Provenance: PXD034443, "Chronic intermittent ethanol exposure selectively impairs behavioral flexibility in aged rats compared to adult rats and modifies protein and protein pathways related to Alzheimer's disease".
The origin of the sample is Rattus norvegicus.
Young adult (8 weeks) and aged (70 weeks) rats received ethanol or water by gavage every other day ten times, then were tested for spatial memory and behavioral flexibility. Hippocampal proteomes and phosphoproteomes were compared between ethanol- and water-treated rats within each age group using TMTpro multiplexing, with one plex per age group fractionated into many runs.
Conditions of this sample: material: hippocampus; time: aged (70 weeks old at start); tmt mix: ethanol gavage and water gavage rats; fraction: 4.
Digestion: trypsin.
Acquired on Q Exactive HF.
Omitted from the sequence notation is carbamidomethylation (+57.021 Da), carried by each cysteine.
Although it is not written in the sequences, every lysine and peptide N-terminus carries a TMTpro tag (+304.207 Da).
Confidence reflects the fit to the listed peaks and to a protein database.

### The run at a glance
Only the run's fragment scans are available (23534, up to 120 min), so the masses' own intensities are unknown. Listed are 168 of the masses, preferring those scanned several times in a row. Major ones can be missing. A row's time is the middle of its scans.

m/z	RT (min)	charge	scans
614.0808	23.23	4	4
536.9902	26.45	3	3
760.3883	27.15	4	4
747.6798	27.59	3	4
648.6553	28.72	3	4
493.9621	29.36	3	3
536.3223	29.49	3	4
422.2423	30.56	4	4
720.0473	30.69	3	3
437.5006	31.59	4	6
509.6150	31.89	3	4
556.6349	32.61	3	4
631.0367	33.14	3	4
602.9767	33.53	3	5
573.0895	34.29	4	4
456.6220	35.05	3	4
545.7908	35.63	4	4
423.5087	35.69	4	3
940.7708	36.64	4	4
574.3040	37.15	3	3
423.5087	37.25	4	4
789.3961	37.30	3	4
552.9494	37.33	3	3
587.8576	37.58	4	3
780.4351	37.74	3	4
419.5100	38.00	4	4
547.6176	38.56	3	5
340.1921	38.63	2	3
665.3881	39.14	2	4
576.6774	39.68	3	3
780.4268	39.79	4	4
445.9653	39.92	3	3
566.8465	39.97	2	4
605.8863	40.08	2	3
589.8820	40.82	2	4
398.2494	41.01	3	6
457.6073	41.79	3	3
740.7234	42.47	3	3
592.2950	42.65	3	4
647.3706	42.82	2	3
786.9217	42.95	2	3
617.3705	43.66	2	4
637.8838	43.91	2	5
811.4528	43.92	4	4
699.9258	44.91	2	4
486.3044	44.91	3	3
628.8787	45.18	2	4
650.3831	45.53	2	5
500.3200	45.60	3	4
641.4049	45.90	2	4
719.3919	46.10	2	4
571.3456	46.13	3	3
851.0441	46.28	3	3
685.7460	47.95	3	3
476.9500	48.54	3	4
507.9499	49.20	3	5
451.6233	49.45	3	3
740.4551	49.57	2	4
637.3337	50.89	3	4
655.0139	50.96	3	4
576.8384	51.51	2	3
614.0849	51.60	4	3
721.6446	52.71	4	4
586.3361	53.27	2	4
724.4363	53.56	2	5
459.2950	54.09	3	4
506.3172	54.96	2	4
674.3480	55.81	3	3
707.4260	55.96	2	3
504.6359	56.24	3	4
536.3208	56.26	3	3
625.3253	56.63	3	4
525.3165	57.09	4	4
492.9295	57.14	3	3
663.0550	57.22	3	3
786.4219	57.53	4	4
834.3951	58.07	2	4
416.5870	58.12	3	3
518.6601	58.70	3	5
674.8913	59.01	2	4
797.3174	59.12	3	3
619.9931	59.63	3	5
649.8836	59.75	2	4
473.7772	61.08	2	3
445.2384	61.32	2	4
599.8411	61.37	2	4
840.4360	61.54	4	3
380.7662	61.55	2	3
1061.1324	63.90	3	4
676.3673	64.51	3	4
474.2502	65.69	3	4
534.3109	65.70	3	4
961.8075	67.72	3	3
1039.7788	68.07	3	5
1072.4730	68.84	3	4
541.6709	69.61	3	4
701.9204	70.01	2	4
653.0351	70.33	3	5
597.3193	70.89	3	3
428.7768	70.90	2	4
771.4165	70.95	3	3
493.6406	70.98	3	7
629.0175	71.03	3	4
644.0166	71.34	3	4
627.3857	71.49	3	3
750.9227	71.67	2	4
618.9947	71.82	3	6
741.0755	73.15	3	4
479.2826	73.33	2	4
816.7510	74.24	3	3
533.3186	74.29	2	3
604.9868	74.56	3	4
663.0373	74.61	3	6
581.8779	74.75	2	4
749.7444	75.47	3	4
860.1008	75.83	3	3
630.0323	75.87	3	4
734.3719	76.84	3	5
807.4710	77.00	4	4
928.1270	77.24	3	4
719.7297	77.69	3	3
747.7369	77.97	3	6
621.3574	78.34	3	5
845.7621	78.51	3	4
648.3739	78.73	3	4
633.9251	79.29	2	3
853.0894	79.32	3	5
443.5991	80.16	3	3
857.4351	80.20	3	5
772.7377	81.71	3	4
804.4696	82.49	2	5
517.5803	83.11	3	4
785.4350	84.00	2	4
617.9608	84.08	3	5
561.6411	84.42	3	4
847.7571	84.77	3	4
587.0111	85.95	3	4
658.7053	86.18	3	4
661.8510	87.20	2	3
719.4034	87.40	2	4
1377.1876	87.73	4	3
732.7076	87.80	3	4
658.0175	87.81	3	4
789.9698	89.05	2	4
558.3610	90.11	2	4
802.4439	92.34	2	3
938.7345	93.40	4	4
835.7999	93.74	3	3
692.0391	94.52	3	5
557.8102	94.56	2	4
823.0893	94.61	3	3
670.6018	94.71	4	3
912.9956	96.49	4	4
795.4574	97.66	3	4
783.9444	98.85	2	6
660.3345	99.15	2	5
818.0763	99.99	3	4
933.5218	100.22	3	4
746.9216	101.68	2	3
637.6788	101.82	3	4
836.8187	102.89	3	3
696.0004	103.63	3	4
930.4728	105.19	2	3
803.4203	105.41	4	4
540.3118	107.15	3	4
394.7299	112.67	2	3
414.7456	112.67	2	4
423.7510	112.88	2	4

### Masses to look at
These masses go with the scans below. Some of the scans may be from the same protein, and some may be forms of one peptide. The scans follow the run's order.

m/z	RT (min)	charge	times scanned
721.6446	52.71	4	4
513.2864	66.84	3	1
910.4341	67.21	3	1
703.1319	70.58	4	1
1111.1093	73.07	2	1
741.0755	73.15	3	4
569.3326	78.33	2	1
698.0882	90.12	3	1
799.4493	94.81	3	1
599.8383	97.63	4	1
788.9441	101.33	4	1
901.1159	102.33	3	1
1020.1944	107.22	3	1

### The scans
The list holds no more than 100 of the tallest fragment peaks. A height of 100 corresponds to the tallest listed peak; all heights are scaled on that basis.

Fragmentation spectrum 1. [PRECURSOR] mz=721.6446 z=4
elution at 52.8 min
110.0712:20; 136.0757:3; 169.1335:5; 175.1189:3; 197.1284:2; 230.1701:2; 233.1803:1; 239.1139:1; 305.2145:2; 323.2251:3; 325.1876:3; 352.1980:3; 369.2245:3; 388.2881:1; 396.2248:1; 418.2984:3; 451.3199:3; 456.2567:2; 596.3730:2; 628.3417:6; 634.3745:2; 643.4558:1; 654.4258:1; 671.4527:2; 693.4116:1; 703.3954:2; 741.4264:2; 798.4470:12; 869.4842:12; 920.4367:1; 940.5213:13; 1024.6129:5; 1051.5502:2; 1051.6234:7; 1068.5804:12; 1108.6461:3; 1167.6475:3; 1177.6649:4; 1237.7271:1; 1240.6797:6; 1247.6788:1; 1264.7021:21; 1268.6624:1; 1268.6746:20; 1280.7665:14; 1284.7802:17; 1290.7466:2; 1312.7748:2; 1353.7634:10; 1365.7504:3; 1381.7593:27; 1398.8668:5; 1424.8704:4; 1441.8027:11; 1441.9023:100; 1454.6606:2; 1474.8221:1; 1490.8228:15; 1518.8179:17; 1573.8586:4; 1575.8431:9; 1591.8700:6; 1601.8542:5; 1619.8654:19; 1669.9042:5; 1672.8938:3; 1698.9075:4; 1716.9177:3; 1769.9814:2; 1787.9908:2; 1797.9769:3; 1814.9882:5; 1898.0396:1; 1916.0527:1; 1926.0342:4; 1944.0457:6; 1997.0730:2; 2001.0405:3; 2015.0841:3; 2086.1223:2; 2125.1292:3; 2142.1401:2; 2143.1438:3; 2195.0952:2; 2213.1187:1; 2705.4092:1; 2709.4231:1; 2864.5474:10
Putative peptide: RPIPPADGCLHTPVQAAGLATSPPR
Est. probability: 0.99
Other possibilities: nothing close
Source protein: Phosphatidylinositol 4,5-bisphosphate 5-phosphatase A (Inpp5j, Q9JMC1)
Peak annotations: 175.1189 y1 | 369.2245 y3 | 456.2567 y4 | 628.3417 y6 | 741.4264 y7 | 798.4470 y8 | 869.4842 y9 | 940.5213 y10 | 1068.5804 y11 | 1167.6475 y12 | 1264.7021 y13 | 1365.7504 y14 | 2213.1187 y22 | 671.4527 b3 | 1051.6234 b7 | 1108.6461 b8 | 1268.6746 b9 | 1381.7593 b10 | 1518.8179 b11 | 1619.8654 b12 | 1716.9177 b13 | 1944.0457 b15 | 2015.0841 b16 | 2086.1223 b17 | 2143.1438 b18 | 352.1980 y3-NH3 | 1051.5502 y11-NH3 | 1247.6788 y13-NH3 | 2195.0952 y22-H2O | 654.4258 b3-NH3 | 1601.8542 b12-H2O | 1698.9075 b13-H2O | 1797.9769 b14-H2O | 1926.0342 b15-H2O | 1997.0730 b16-H2O | 2125.1292 b18-H2O | 643.4558 a3 | 1240.6797 a9 | 1353.7634 a10 | 1490.8228 a11 | 1591.8700 a12 | 1916.0527 a15 | 169.1335 internal-PV-CO | 197.1284 internal-PV | 239.1139 internal-HT | 325.1876 internal-PVQ | 396.2248 internal-PVQA | 110.0712 H immonium | 305.2145 whole tag

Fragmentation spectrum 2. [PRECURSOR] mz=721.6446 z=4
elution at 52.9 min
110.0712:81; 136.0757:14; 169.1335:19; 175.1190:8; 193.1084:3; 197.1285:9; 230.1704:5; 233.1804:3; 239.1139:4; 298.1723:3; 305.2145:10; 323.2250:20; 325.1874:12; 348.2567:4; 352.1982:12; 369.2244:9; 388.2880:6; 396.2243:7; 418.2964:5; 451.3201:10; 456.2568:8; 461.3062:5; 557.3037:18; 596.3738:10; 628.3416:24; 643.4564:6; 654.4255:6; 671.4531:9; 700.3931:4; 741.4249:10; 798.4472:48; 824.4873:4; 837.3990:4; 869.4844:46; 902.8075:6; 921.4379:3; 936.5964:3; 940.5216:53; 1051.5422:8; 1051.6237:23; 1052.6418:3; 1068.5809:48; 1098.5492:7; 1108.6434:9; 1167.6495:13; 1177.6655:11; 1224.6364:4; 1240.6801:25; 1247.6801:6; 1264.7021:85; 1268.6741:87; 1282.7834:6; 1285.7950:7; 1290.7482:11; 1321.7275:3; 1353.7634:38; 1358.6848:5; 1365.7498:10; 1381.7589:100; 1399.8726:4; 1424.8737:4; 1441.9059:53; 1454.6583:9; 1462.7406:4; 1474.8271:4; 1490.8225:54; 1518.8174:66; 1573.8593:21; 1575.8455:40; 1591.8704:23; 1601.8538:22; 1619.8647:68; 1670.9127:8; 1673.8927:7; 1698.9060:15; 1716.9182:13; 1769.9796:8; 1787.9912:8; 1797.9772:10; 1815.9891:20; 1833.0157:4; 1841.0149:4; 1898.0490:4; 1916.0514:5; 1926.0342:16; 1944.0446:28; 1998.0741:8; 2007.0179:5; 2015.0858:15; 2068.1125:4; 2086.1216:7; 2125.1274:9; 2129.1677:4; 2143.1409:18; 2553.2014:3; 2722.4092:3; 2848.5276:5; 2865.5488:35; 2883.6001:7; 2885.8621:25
The same precursor as scan 1 and at about the same time. Shared peaks include that scan's y7, y8, y9, y10, y11, y12, y13 and y14.
Putative peptide: RPIPPADGCLHTPVQAAGLATSPPR
Est. probability: 0.99
Other possibilities: nothing close
Source protein: Phosphatidylinositol 4,5-bisphosphate 5-phosphatase A (Inpp5j, Q9JMC1)
Peak annotations: 175.1190 y1 | 369.2244 y3 | 456.2568 y4 | 557.3037 y5 | 628.3416 y6 | 741.4249 y7 | 798.4472 y8 | 869.4844 y9 | 940.5216 y10 | 1068.5809 y11 | 1167.6495 y12 | 1264.7021 y13 | 1365.7498 y14 | 671.4531 b3 | 936.5964 b6 | 1051.6237 b7 | 1108.6434 b8 | 1268.6741 b9 | 1381.7589 b10 | 1518.8174 b11 | 1619.8647 b12 | 1716.9182 b13 | 1815.9891 b14 | 1944.0446 b15 | 2015.0858 b16 | 2086.1216 b17 | 2143.1409 b18 | 352.1982 y3-NH3 | 1247.6801 y13-NH3 | 1098.5492 y22-NH3++ | 654.4255 b3-NH3 | 1601.8538 b12-H2O | 1698.9060 b13-H2O | 1797.9772 b14-H2O | 1926.0342 b15-H2O | 2068.1125 b17-H2O | 2125.1274 b18-H2O | 643.4564 a3 | 1240.6801 a9 | 1353.7634 a10 | 1490.8225 a11 | 1591.8704 a12 | 1787.9912 a14 | 1916.0514 a15 | 169.1335 internal-PV-CO | 197.1285 internal-PV | 239.1139 internal-HT | 325.1874 internal-PVQ | 396.2243 internal-PVQA | 110.0712 H immonium | 305.2145 whole tag

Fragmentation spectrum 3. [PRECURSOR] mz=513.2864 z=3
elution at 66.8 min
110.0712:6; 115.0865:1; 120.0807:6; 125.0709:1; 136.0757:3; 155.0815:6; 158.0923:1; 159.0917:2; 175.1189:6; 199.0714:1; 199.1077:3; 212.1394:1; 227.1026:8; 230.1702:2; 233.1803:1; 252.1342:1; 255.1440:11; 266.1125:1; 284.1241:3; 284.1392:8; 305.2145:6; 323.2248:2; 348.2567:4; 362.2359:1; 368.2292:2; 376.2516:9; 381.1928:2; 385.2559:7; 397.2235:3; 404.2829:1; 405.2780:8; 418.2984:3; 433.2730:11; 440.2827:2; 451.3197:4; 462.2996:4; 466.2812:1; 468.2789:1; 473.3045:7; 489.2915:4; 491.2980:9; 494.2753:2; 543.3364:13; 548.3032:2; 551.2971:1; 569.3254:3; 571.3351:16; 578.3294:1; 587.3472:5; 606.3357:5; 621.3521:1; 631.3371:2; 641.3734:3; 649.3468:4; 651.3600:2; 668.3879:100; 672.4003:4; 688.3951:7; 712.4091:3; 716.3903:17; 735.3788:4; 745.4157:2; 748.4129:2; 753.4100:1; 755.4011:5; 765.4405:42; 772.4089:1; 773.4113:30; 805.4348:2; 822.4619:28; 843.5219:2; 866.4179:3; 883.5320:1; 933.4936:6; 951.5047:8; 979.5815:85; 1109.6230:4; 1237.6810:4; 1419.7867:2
Putative peptide: AGGPEGPPWLPR
Est. probability: 0.99
Other possibilities: nothing close
Source protein: Tubulin tyrosine ligase like 12 (Ttll12, D4A1Q9)
Peak annotations: 175.1189 y1 | 385.2559 y3 | 571.3351 y4 | 668.3879 y5 | 765.4405 y6 | 822.4619 y7 | 951.5047 y8 | 376.2516 b1 | 433.2730 b2 | 587.3472 b4 | 716.3903 b5 | 773.4113 b6 | 158.0923 y1-NH3 | 255.1440 y2-NH3 | 368.2292 y3-NH3 | 651.3600 y5-NH3 | 748.4129 y6-NH3 | 805.4348 y7-NH3 | 933.4936 y8-H2O | 755.4011 b6-H2O | 348.2567 a1 | 405.2780 a2 | 462.2996 a3 | 688.3951 a5 | 745.4157 a6 | 155.0815 internal-GP | 199.1077 internal-PE-CO | 227.1026 internal-PE | 252.1342 internal-GPP | 266.1125 internal-GPE-H2O | 284.1241 internal-GPE | 284.1392 internal-PW | 381.1928 internal-PPW | 397.2235 internal-PWL | 494.2753 internal-PPWL | 159.0917 W immonium | 305.2145 whole tag

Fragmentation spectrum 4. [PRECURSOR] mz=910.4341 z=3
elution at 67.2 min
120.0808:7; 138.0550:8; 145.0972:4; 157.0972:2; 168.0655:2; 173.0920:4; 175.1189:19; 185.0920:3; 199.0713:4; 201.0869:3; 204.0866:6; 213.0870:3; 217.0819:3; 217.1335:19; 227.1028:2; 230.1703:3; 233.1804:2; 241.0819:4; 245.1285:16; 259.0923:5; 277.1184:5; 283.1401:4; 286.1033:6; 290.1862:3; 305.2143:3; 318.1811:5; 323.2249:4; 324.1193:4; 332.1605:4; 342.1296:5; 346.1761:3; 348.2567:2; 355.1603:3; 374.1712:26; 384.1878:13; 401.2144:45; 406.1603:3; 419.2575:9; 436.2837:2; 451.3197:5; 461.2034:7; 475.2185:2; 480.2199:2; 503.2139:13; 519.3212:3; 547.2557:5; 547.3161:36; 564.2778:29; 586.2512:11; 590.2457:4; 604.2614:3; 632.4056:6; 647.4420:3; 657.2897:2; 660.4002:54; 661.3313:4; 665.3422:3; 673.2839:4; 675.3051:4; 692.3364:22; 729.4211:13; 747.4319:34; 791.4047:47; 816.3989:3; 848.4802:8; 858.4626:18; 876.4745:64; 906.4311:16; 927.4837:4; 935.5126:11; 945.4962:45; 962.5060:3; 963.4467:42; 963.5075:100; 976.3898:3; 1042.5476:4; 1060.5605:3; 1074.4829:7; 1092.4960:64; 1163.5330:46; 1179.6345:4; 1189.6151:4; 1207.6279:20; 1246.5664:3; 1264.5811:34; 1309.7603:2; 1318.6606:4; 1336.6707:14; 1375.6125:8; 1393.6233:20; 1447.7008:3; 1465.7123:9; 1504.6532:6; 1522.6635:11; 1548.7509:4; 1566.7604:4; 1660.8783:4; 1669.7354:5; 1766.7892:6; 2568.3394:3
Putative peptide: NQLSESPFEETAEGDVQYPER
Est. probability: 0.99
Other possibilities: nothing close
Source protein: Lysosomal-trafficking regulator (Lyst, A0A8I6B436)
Peak annotations: 175.1189 y1 | 401.2144 y3 | 564.2778 y4 | 692.3364 y5 | 791.4047 y6 | 906.4311 y7 | 963.4467 y8 | 1092.4960 y9 | 1163.5330 y10 | 1264.5811 y11 | 1393.6233 y12 | 1522.6635 y13 | 1669.7354 y14 | 1766.7892 y15 | 419.2575 b1 | 547.3161 b2 | 660.4002 b3 | 747.4319 b4 | 876.4745 b5 | 963.5075 b6 | 1060.5605 b7 | 1207.6279 b8 | 1336.6707 b9 | 1465.7123 b10 | 1566.7604 b11 | 384.1878 y3-NH3 | 547.2557 y4-NH3 | 675.3051 y5-NH3 | 1074.4829 y9-H2O | 1246.5664 y11-H2O | 1375.6125 y12-H2O | 1504.6532 y13-H2O | 729.4211 b4-H2O | 858.4626 b5-H2O | 945.4962 b6-H2O | 1042.5476 b7-H2O | 1189.6151 b8-H2O | 1318.6606 b9-H2O | 1447.7008 b10-H2O | 1548.7509 b11-H2O | 519.3212 a2 | 632.4056 a3 | 848.4802 a5 | 935.5126 a6 | 1179.6345 a8 | 145.0972 internal-TA-CO | 157.0972 internal-SP-CO | 173.0920 internal-TA | 185.0920 internal-SP | 199.0713 internal-SE-H2O | 201.0869 internal-AE | 217.0819 internal-SE | 217.1335 internal-PF-CO | 227.1028 internal-PE | 241.0819 internal-EE-H2O | 245.1285 internal-PF | 259.0923 internal-EE | 277.1184 internal-FE | 332.1605 internal-SPF | 374.1712 internal-PFE | 406.1603 internal-FEE | 461.2034 internal-ESPF | 503.2139 internal-PFEE | 604.2614 internal-PFEET | 120.0808 F immonium | 305.2143 whole tag

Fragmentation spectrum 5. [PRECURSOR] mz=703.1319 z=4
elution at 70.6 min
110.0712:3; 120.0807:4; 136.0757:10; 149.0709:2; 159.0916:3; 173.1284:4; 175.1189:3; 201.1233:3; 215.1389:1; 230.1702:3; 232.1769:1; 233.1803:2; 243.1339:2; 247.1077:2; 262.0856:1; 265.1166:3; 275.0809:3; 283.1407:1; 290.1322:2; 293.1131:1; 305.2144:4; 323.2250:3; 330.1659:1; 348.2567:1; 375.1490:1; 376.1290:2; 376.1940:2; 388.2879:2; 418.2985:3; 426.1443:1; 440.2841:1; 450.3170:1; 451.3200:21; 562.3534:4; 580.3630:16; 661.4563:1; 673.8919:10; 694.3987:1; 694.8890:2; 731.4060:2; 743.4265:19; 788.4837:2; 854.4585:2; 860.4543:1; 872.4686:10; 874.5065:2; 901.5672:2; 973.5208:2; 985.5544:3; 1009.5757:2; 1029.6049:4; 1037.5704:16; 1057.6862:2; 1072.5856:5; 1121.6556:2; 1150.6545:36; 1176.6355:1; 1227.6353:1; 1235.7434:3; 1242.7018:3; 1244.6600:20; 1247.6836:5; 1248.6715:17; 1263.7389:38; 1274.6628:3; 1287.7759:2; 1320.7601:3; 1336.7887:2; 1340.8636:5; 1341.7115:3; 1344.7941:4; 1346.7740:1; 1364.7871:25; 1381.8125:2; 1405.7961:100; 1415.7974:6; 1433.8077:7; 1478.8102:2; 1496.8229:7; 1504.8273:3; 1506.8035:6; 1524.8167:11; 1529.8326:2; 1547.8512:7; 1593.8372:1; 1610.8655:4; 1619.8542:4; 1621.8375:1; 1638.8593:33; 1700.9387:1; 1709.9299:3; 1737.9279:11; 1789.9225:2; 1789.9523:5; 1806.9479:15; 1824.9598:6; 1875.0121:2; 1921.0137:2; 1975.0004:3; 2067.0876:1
Putative peptide: RVENAYILTCNVSLEYEK
Est. probability: 0.99
Other possibilities: nothing close
Source protein: T-complex protein 1 subunit zeta (Cct6a, F7ELS2)
Peak annotations: 451.3200 y1 | 580.3630 y2 | 743.4265 y3 | 872.4686 y4 | 985.5544 y5 | 1072.5856 y6 | 874.5065 b5 | 1037.5704 b6 | 1150.6545 b7 | 1263.7389 b8 | 1364.7871 b9 | 1524.8167 b10 | 1638.8593 b11 | 1737.9279 b12 | 1824.9598 b13 | 2067.0876 b15 | 562.3534 y2-H2O | 854.4585 y4-H2O | 1346.7740 b9-H2O | 673.8919 b9-H2O++ | 1506.8035 b10-H2O | 1621.8375 b11-NH3 | 860.4543 b12-H2O++ | 1806.9479 b13-H2O | 1921.0137 b14-NH3 | 1009.5757 a6 | 1235.7434 a8 | 1336.7887 a9 | 1496.8229 a10 | 1610.8655 a11 | 1709.9299 a12 | 173.1284 internal-SL-CO | 201.1233 internal-SL | 215.1389 internal-LT | 243.1339 internal-LE | 262.0856 internal-TC | 265.1166 internal-EY-CO | 275.0809 internal-CN | 293.1131 internal-EY | 330.1659 internal-SLE | 376.1290 internal-TCN | 136.0757 Y immonium | 305.2144 whole tag

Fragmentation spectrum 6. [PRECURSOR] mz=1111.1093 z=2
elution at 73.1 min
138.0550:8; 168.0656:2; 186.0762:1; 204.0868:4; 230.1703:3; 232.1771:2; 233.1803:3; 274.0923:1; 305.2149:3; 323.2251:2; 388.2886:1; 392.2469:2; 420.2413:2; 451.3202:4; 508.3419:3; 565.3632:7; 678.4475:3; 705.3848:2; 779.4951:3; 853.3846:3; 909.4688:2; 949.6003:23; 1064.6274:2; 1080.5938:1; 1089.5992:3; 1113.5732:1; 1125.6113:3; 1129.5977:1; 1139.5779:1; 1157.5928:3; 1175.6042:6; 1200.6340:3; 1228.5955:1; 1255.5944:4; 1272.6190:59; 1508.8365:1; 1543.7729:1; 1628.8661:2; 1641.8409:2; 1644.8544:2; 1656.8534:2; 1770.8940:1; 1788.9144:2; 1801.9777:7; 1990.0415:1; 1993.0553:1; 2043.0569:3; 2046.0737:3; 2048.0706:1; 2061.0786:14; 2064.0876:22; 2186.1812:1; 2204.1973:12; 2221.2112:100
Putative peptide: DREGFFTN(deam)GLTLGGK
Est. probability: 0.99
Other possibilities: nothing close
Source protein: Profilin-2 (Pfn2, Q9EPC6)
Peak annotations: 451.3202 y1 | 508.3419 y2 | 565.3632 y3 | 678.4475 y4 | 779.4951 y5 | 949.6003 y7 | 1064.6274 y8 | 1801.9777 y14 | 420.2413 b1 | 705.3848 b3 | 909.4688 b5 | 1157.5928 b7 | 1272.6190 b8 | 1543.7729 b11 | 1656.8534 b12 | 1770.8940 b14 | 1139.5779 b7-H2O | 1255.5944 b8-NH3 | 392.2469 a1 | 1129.5977 a7 | 1628.8661 a12 | 2221.2112 precursor | 305.2149 whole tag

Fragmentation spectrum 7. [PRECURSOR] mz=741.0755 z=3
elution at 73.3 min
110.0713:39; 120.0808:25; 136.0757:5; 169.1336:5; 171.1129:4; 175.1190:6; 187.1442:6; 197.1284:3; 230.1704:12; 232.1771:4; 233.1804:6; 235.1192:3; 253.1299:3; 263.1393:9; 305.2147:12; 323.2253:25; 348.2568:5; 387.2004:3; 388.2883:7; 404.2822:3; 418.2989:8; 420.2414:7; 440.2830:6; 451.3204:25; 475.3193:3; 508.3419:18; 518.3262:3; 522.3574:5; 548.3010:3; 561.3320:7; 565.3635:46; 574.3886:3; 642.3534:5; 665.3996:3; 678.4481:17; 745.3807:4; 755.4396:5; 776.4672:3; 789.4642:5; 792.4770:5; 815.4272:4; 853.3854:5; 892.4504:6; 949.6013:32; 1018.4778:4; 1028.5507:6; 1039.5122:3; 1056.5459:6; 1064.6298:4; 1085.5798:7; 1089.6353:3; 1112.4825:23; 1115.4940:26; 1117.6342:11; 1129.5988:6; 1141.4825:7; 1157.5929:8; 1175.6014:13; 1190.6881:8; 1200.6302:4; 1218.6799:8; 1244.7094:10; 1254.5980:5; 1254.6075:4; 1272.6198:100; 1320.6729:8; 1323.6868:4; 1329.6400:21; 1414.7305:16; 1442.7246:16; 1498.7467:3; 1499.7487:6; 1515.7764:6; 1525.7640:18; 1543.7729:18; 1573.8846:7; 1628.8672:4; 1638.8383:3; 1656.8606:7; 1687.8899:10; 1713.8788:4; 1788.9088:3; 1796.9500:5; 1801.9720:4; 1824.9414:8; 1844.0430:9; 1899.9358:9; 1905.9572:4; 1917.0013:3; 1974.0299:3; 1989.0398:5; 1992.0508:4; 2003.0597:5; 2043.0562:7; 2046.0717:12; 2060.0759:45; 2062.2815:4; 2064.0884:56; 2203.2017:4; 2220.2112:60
The same neutral mass as scan 6, in a different charge state and at about the same time. The peaks in common include scan 6's b12, y1, y2, y3, y4, y7, y8 and y14.
Putative peptide: DREGFFTN(deam)GLTLGGK
Est. probability: 0.99
Other possibilities: nothing close
Source protein: Profilin-2 (Pfn2, Q9EPC6)
Peak annotations: 451.3204 y1 | 508.3419 y2 | 565.3635 y3 | 678.4481 y4 | 949.6013 y7 | 1064.6298 y8 | 1801.9720 y14 | 420.2414 b1 | 1056.5459 b6 | 1157.5929 b7 | 1272.6198 b8 | 1329.6400 b9 | 1442.7246 b10 | 1543.7729 b11 | 1656.8606 b12 | 1713.8788 b13 | 745.3807 b4-NH3 | 892.4504 b5-NH3 | 1039.5122 b6-NH3 | 1254.6075 b8-H2O | 1525.7640 b11-H2O | 1638.8383 b12-H2O | 1028.5507 a6 | 1129.5988 a7 | 1414.7305 a10 | 1515.7764 a11 | 1628.8672 a12 | 120.0808 F immonium | 305.2147 whole tag

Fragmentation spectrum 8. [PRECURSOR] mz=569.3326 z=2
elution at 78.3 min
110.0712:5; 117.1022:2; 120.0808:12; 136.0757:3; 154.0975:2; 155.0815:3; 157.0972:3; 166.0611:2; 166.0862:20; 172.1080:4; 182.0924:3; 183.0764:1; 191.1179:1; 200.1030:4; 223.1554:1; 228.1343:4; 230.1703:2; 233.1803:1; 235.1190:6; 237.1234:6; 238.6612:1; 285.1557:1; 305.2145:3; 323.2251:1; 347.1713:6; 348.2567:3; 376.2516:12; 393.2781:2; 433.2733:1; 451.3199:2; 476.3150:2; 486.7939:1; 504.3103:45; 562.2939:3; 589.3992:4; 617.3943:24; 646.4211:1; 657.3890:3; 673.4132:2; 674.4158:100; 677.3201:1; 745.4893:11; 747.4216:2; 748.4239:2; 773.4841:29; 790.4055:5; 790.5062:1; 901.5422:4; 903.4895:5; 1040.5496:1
Putative peptide: AQLGVQAF
Est. probability: 0.99
Other possibilities: nothing close
Source protein: T-complex protein 1 subunit zeta (Cct6a, F7ELS2)
Peak annotations: 166.0862 y1 | 237.1234 y2 | 376.2516 b1 | 504.3103 b2 | 617.3943 b3 | 674.4158 b4 | 773.4841 b5 | 901.5422 b6 | 347.1713 y3-H2O | 657.3890 b4-NH3 | 348.2567 a1 | 476.3150 a2 | 589.3992 a3 | 646.4211 a4 | 745.4893 a5 | 157.0972 internal-GV | 172.1080 internal-QA-CO | 200.1030 internal-QA | 228.1343 internal-VQ | 285.1557 internal-GVQ | 120.0808 F immonium | 305.2145 whole tag

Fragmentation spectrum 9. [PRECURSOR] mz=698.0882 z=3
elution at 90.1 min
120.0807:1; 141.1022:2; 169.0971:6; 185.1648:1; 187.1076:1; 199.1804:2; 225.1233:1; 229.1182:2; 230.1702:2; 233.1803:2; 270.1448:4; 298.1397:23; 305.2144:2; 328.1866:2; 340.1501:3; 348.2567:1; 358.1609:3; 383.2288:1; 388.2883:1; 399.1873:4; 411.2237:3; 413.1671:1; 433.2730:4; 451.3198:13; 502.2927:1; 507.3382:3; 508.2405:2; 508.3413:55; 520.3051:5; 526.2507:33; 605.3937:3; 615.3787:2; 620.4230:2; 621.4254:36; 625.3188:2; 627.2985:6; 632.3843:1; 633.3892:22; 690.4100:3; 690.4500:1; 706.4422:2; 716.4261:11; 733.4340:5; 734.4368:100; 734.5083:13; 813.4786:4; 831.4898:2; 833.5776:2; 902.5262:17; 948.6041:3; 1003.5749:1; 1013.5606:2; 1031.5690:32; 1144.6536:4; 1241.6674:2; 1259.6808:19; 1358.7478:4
Putative peptide: QSITPAEIDVIIGK
Est. probability: 0.99
Other possibilities: nothing close
Source protein: Profilin-2 (Pfn2, Q9EPC6)
Peak annotations: 451.3198 y1 | 508.3413 y2 | 621.4254 y3 | 734.5083 y4 | 833.5776 y5 | 948.6041 y6 | 433.2730 b1 | 520.3051 b2 | 633.3892 b3 | 734.4368 b4 | 831.4898 b5 | 902.5262 b6 | 1031.5690 b7 | 1144.6536 b8 | 1259.6808 b9 | 1358.7478 b10 | 502.2927 b2-H2O | 615.3787 b3-H2O | 716.4261 b4-H2O | 813.4786 b5-H2O | 1013.5606 b7-H2O | 1241.6674 b9-H2O | 605.3937 a3 | 706.4422 a4 | 1003.5749 a7 | 141.1022 internal-PA-CO | 169.0971 internal-PA | 229.1182 internal-ID | 270.1448 internal-TPA | 298.1397 internal-PAE | 328.1866 internal-IDV | 340.1501 internal-EID-H2O | 358.1609 internal-EID | 383.2288 internal-ITPA | 399.1873 internal-TPAE | 411.2237 internal-PAEI | 526.2507 internal-PAEID | 625.3188 internal-PAEIDV | 305.2144 whole tag

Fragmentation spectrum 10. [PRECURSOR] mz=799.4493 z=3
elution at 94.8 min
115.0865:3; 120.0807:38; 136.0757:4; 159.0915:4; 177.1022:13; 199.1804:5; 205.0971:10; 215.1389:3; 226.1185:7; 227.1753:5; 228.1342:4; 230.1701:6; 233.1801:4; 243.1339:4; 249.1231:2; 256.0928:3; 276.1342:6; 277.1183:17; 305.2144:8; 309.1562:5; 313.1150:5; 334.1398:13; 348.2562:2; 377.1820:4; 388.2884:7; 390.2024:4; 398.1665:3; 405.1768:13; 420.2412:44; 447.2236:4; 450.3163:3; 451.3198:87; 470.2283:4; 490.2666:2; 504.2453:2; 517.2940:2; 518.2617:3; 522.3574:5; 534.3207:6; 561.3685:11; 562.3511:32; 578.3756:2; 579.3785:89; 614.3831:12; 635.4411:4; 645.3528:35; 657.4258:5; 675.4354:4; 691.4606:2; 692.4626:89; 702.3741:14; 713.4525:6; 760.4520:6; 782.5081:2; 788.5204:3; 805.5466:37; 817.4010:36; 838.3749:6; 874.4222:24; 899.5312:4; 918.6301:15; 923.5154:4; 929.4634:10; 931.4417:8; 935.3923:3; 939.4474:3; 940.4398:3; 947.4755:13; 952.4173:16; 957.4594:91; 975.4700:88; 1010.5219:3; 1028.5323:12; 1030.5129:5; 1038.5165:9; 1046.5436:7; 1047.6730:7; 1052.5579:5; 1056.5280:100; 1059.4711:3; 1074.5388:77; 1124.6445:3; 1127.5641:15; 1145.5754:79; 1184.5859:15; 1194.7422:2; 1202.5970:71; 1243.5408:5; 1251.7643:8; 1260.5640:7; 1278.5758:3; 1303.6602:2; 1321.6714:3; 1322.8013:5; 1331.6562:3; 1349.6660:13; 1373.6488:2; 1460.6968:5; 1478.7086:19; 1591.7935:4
Putative peptide: DPQGN(deam)GTVAGFELLLQK
Est. probability: 0.99
Other possibilities: nothing close
Source protein: Growth arrest-specific protein 7 (Gas7, O55148)
Peak annotations: 451.3198 y1 | 579.3785 y2 | 692.4626 y3 | 805.5466 y4 | 918.6301 y5 | 1047.6730 y6 | 1194.7422 y7 | 1251.7643 y8 | 1322.8013 y9 | 420.2412 b1 | 517.2940 b2 | 645.3528 b3 | 702.3741 b4 | 817.4010 b5 | 874.4222 b6 | 975.4700 b7 | 1074.5388 b8 | 1145.5754 b9 | 1202.5970 b10 | 1349.6660 b11 | 1478.7086 b12 | 1591.7935 b13 | 561.3685 y2-H2O | 562.3511 y2-NH3 | 675.4354 y3-NH3 | 788.5204 y4-NH3 | 957.4594 b7-H2O | 1056.5280 b8-H2O | 1127.5641 b9-H2O | 1184.5859 b10-H2O | 1331.6562 b11-H2O | 1460.6968 b12-H2O | 947.4755 a7 | 1046.5436 a8 | 1321.6714 a11 | 177.1022 internal-GF-CO | 199.1804 internal-LL-CO | 205.0971 internal-GF | 215.1389 internal-EL-CO | 226.1185 internal-PQ | 227.1753 internal-LL | 228.1342 internal-VAG | 243.1339 internal-EL | 249.1231 internal-FE-CO | 276.1342 internal-AGF | 277.1183 internal-FE | 334.1398 internal-GFE | 390.2024 internal-FEL | 398.1665 internal-PQGN(deam) | 405.1768 internal-AGFE | 447.2236 internal-GFEL | 120.0807 F immonium | 305.2144 whole tag

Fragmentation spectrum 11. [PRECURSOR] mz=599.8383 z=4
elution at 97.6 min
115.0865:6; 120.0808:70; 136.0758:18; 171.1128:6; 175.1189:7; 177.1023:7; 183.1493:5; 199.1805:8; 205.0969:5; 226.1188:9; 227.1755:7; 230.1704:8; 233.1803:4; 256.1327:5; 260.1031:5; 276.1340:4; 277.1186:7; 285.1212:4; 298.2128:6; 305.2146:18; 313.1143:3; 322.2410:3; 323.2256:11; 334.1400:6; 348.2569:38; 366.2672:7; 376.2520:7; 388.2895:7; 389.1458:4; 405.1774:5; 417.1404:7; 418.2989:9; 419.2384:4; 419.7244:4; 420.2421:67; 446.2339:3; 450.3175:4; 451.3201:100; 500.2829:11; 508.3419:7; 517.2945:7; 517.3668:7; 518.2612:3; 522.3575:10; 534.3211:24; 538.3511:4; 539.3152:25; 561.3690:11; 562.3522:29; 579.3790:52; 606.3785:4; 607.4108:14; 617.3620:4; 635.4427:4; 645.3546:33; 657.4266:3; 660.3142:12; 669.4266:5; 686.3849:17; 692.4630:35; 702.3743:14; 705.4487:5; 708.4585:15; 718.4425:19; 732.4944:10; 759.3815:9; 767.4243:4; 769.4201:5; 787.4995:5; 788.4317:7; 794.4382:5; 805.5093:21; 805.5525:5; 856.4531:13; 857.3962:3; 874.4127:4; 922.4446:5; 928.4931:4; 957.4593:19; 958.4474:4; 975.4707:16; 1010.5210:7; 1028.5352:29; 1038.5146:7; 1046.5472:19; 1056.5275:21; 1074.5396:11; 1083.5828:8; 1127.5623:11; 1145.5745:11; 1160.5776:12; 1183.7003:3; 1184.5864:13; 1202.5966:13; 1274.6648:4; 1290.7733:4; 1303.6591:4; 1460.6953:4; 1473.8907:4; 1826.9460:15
The same neutral mass as scan 10, in a different charge state, but 3 min later. The peaks in common include that scan's b7, b8, b9, b10, y1, y2, y3 and y4.
Putative peptide: DPQGN(deam)GTVAGFELLLQK
Est. probability: 0.95
Other possibilities: nothing close
Source protein: Growth arrest-specific protein 7 (Gas7, O55148)
Peak annotations: 451.3201 y1 | 579.3790 y2 | 692.4630 y3 | 805.5525 y4 | 420.2421 b1 | 517.2945 b2 | 645.3546 b3 | 702.3743 b4 | 975.4707 b7 | 1074.5396 b8 | 1145.5745 b9 | 1202.5966 b10 | 561.3690 y2-H2O | 562.3522 y2-NH3 | 857.3962 b6-NH3 | 957.4593 b7-H2O | 958.4474 b7-NH3 | 1056.5275 b8-H2O | 1127.5623 b9-H2O | 1184.5864 b10-H2O | 1460.6953 b12-H2O | 617.3620 a3 | 1046.5472 a8 | 171.1128 internal-VA | 177.1023 internal-GF-CO | 199.1805 internal-LL-CO | 205.0969 internal-GF | 226.1188 internal-PQ | 227.1755 internal-LL | 276.1340 internal-AGF | 277.1186 internal-FE | 334.1400 internal-GFE | 405.1774 internal-AGFE | 120.0808 F immonium | 305.2146 whole tag

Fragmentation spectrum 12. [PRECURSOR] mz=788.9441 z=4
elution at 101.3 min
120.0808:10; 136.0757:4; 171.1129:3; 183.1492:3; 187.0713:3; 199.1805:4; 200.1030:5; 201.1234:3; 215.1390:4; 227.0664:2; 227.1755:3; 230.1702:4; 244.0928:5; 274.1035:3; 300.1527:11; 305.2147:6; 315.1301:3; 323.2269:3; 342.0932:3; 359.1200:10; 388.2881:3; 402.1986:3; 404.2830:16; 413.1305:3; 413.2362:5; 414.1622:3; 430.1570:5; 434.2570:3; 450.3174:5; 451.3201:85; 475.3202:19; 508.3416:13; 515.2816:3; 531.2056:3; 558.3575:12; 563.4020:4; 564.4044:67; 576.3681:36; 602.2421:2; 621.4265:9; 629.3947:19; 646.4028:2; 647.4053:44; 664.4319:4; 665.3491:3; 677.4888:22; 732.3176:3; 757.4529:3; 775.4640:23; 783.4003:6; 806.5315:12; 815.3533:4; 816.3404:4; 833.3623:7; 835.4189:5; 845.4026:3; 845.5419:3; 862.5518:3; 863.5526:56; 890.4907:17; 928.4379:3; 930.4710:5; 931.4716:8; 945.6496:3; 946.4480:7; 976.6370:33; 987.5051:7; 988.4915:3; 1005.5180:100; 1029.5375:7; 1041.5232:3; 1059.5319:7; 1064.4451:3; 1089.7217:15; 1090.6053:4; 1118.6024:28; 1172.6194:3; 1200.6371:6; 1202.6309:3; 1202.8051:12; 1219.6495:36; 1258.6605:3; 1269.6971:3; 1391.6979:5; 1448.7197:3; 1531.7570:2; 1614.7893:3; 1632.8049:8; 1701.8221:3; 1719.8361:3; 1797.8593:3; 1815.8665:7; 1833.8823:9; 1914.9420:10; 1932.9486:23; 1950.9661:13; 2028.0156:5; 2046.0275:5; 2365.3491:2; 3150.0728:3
Putative peptide: VATAQDDITGDGTTSNVLIIGELLK
Est. probability: 0.99
Other possibilities: nothing close
Source protein: T-complex protein 1 subunit zeta (Cct6a, F7ELS2)
Peak annotations: 451.3201 y1 | 564.4044 y2 | 677.4888 y3 | 806.5315 y4 | 863.5526 y5 | 976.6370 y6 | 1089.7217 y7 | 1202.8051 y8 | 404.2830 b1 | 475.3202 b2 | 576.3681 b3 | 647.4053 b4 | 775.4640 b5 | 890.4907 b6 | 1005.5180 b7 | 1118.6024 b8 | 1219.6495 b9 | 1391.6979 b11 | 1448.7197 b12 | 1950.9661 b17 | 845.5419 y5-H2O | 558.3575 b3-H2O | 629.3947 b4-H2O | 757.4529 b5-H2O | 987.5051 b7-H2O | 988.4915 b7-NH3 | 1202.6309 b9-NH3 | 1258.6605 b10-H2O | 1531.7570 b13-H2O | 1632.8049 b14-H2O | 1719.8361 b15-H2O | 1833.8823 b16-H2O | 1932.9486 b17-H2O | 2046.0275 b18-H2O | 1090.6053 a8 | 171.1129 internal-IG | 187.0713 internal-GE | 199.1805 internal-LI-CO | 200.1030 internal-AQ | 215.1390 internal-IT | 227.1755 internal-LI | 244.0928 internal-QD | 274.1035 internal-TGD | 315.1301 internal-AQD | 359.1200 internal-QDD | 402.1986 internal-TSNV | 430.1570 internal-AQDD | 305.2147 whole tag

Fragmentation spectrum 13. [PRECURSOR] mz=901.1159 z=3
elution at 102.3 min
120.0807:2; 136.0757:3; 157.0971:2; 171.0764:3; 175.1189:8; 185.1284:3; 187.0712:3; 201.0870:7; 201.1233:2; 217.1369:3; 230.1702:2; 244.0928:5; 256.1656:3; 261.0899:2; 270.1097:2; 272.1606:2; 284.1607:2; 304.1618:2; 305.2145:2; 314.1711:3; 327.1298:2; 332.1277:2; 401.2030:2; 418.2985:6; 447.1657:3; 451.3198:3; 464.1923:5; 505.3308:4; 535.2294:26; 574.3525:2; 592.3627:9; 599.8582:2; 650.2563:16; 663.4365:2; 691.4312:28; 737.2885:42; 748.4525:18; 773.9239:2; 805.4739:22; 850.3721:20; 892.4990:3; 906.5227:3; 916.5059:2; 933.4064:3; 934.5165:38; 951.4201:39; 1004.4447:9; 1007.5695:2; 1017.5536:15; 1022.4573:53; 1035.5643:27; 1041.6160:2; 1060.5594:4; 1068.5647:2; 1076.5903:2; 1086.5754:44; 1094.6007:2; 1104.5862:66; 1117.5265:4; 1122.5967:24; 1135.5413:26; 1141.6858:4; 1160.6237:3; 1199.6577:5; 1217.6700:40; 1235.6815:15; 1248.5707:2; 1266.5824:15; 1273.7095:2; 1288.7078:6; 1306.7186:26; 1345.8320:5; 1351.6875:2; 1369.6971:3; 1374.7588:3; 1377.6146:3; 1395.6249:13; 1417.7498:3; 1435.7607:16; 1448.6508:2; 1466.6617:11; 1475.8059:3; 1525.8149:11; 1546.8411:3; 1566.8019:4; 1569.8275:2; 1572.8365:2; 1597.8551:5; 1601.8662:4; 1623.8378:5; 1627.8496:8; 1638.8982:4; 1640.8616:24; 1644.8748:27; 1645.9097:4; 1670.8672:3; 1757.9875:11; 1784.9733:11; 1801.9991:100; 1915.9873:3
Putative peptide: LSSVGGETSLAEMIATLSDACER
Est. probability: 0.99
Other possibilities: nothing close
Source protein: Kinase D-interacting substrate of 220 kDa (Kidins220, Q9EQG6)
Peak annotations: 175.1189 y1 | 304.1618 y2 | 464.1923 y3 | 535.2294 y4 | 650.2563 y5 | 737.2885 y6 | 850.3721 y7 | 951.4201 y8 | 1022.4573 y9 | 1135.5413 y10 | 1266.5824 y11 | 1395.6249 y12 | 1466.6617 y13 | 418.2985 b1 | 505.3308 b2 | 592.3627 b3 | 691.4312 b4 | 748.4525 b5 | 805.4739 b6 | 934.5165 b7 | 1035.5643 b8 | 1122.5967 b9 | 1235.6815 b10 | 1306.7186 b11 | 1435.7607 b12 | 1566.8019 b13 | 447.1657 y3-NH3 | 933.4064 y8-H2O | 1004.4447 y9-H2O | 1117.5265 y10-H2O | 1248.5707 y11-H2O | 1377.6146 y12-H2O | 1448.6508 y13-H2O | 574.3525 b3-H2O | 916.5059 b7-H2O | 1017.5536 b8-H2O | 1104.5862 b9-H2O | 1217.6700 b10-H2O | 1288.7078 b11-H2O | 1417.7498 b12-H2O | 663.4365 a4 | 906.5227 a7 | 1007.5695 a8 | 1094.6007 a9 | 157.0971 internal-VG | 185.1284 internal-LA | 187.0712 internal-GE | 201.0870 internal-AE | 201.1233 internal-SL | 244.0928 internal-GGE | 261.0899 internal-EM | 272.1606 internal-SLA | 314.1711 internal-LAE | 332.1277 internal-AEM | 401.2030 internal-SLAE | 305.2145 whole tag

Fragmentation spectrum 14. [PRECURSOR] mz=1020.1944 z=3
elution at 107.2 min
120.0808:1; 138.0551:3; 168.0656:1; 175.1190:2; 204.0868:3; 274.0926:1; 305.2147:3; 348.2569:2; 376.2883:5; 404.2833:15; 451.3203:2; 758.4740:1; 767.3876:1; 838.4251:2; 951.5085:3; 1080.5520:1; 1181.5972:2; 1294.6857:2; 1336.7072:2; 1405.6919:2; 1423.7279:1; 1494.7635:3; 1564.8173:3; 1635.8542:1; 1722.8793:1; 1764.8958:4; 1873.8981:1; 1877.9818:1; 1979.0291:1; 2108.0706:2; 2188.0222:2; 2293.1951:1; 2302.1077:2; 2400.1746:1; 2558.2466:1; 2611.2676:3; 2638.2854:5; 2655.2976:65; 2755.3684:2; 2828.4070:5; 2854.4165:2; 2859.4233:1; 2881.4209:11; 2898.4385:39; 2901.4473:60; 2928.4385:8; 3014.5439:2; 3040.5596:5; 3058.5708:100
Putative peptide: VPGTVLGQEEVEAELTELAMGFLGSR with a sodium ion in place of a proton (+21.982 Da); the site is not settled
Est. probability: 0.90
Other possibilities: nothing close
Source protein: Protein phosphatase 1F (Ppm1f, Q9WVR7)
Peak annotations: 175.1190 y1 | 767.3876 y7 | 838.4251 y8 | 951.5085 y9 | 1080.5520 y10 | 1181.5972 y11 | 1294.6857 y12 | 1423.7279 y13 | 1494.7635 y14 | 1722.8793 y16 | 2188.0222 y20 | 2400.1746 y22 | 2558.2466 y24 | 2655.2976 y25 | 404.2833 b1 | 758.4740 b5 | 1336.7072 b10 | 1564.8173 b12 | 1635.8542 b13 | 1764.8958 b14 | 1877.9818 b15 | 1979.0291 b16 | 2108.0706 b17 | 2638.2854 y25-NH3 | 376.2883 a1 | 3058.5708 precursor | 120.0808 F immonium | 305.2147 whole tag

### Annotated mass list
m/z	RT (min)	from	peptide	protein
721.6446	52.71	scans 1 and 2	RPIPPADGCLHTPVQAAGLATSPPR	Inpp5j
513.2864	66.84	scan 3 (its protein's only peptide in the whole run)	AGGPEGPPWLPR	Ttll12 (rests on one peptide)
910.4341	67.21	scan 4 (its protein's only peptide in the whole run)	NQLSESPFEETAEGDVQYPER	Lyst (rests on one peptide)
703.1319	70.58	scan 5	RVENAYILTCNVSLEYEK	Cct6a
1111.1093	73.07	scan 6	DREGFFTN(deam)GLTLGGK	Pfn2
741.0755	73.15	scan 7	DREGFFTN(deam)GLTLGGK	Pfn2
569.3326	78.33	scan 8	AQLGVQAF	Cct6a
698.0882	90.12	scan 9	QSITPAEIDVIIGK	Pfn2
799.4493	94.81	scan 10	DPQGN(deam)GTVAGFELLLQK	Gas7
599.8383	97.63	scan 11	DPQGN(deam)GTVAGFELLLQK	Gas7
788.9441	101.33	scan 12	VATAQDDITGDGTTSNVLIIGELLK	Cct6a
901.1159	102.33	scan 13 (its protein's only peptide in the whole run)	LSSVGGETSLAEMIATLSDACER	Kidins220 (rests on one peptide)
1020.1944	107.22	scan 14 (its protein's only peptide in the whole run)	VPGTVLGQEEVEAELTELAMGFLGSR with a sodium ion in place of a proton (+21.982 Da); the site is not settled	Ppm1f (rests on one peptide)

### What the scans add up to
- Scans 5, 8 and 12: 3 peptides of T-complex protein 1 subunit zeta (Cct6a, F7ELS2). These scans cover residues 80-104, 224-241 and 465-472 of its 563 residues.
- Scans 6, 7 and 9: 2 peptides of Profilin-2 (Pfn2, Q9EPC6). These scans cover residues 41-69 of its 140 residues.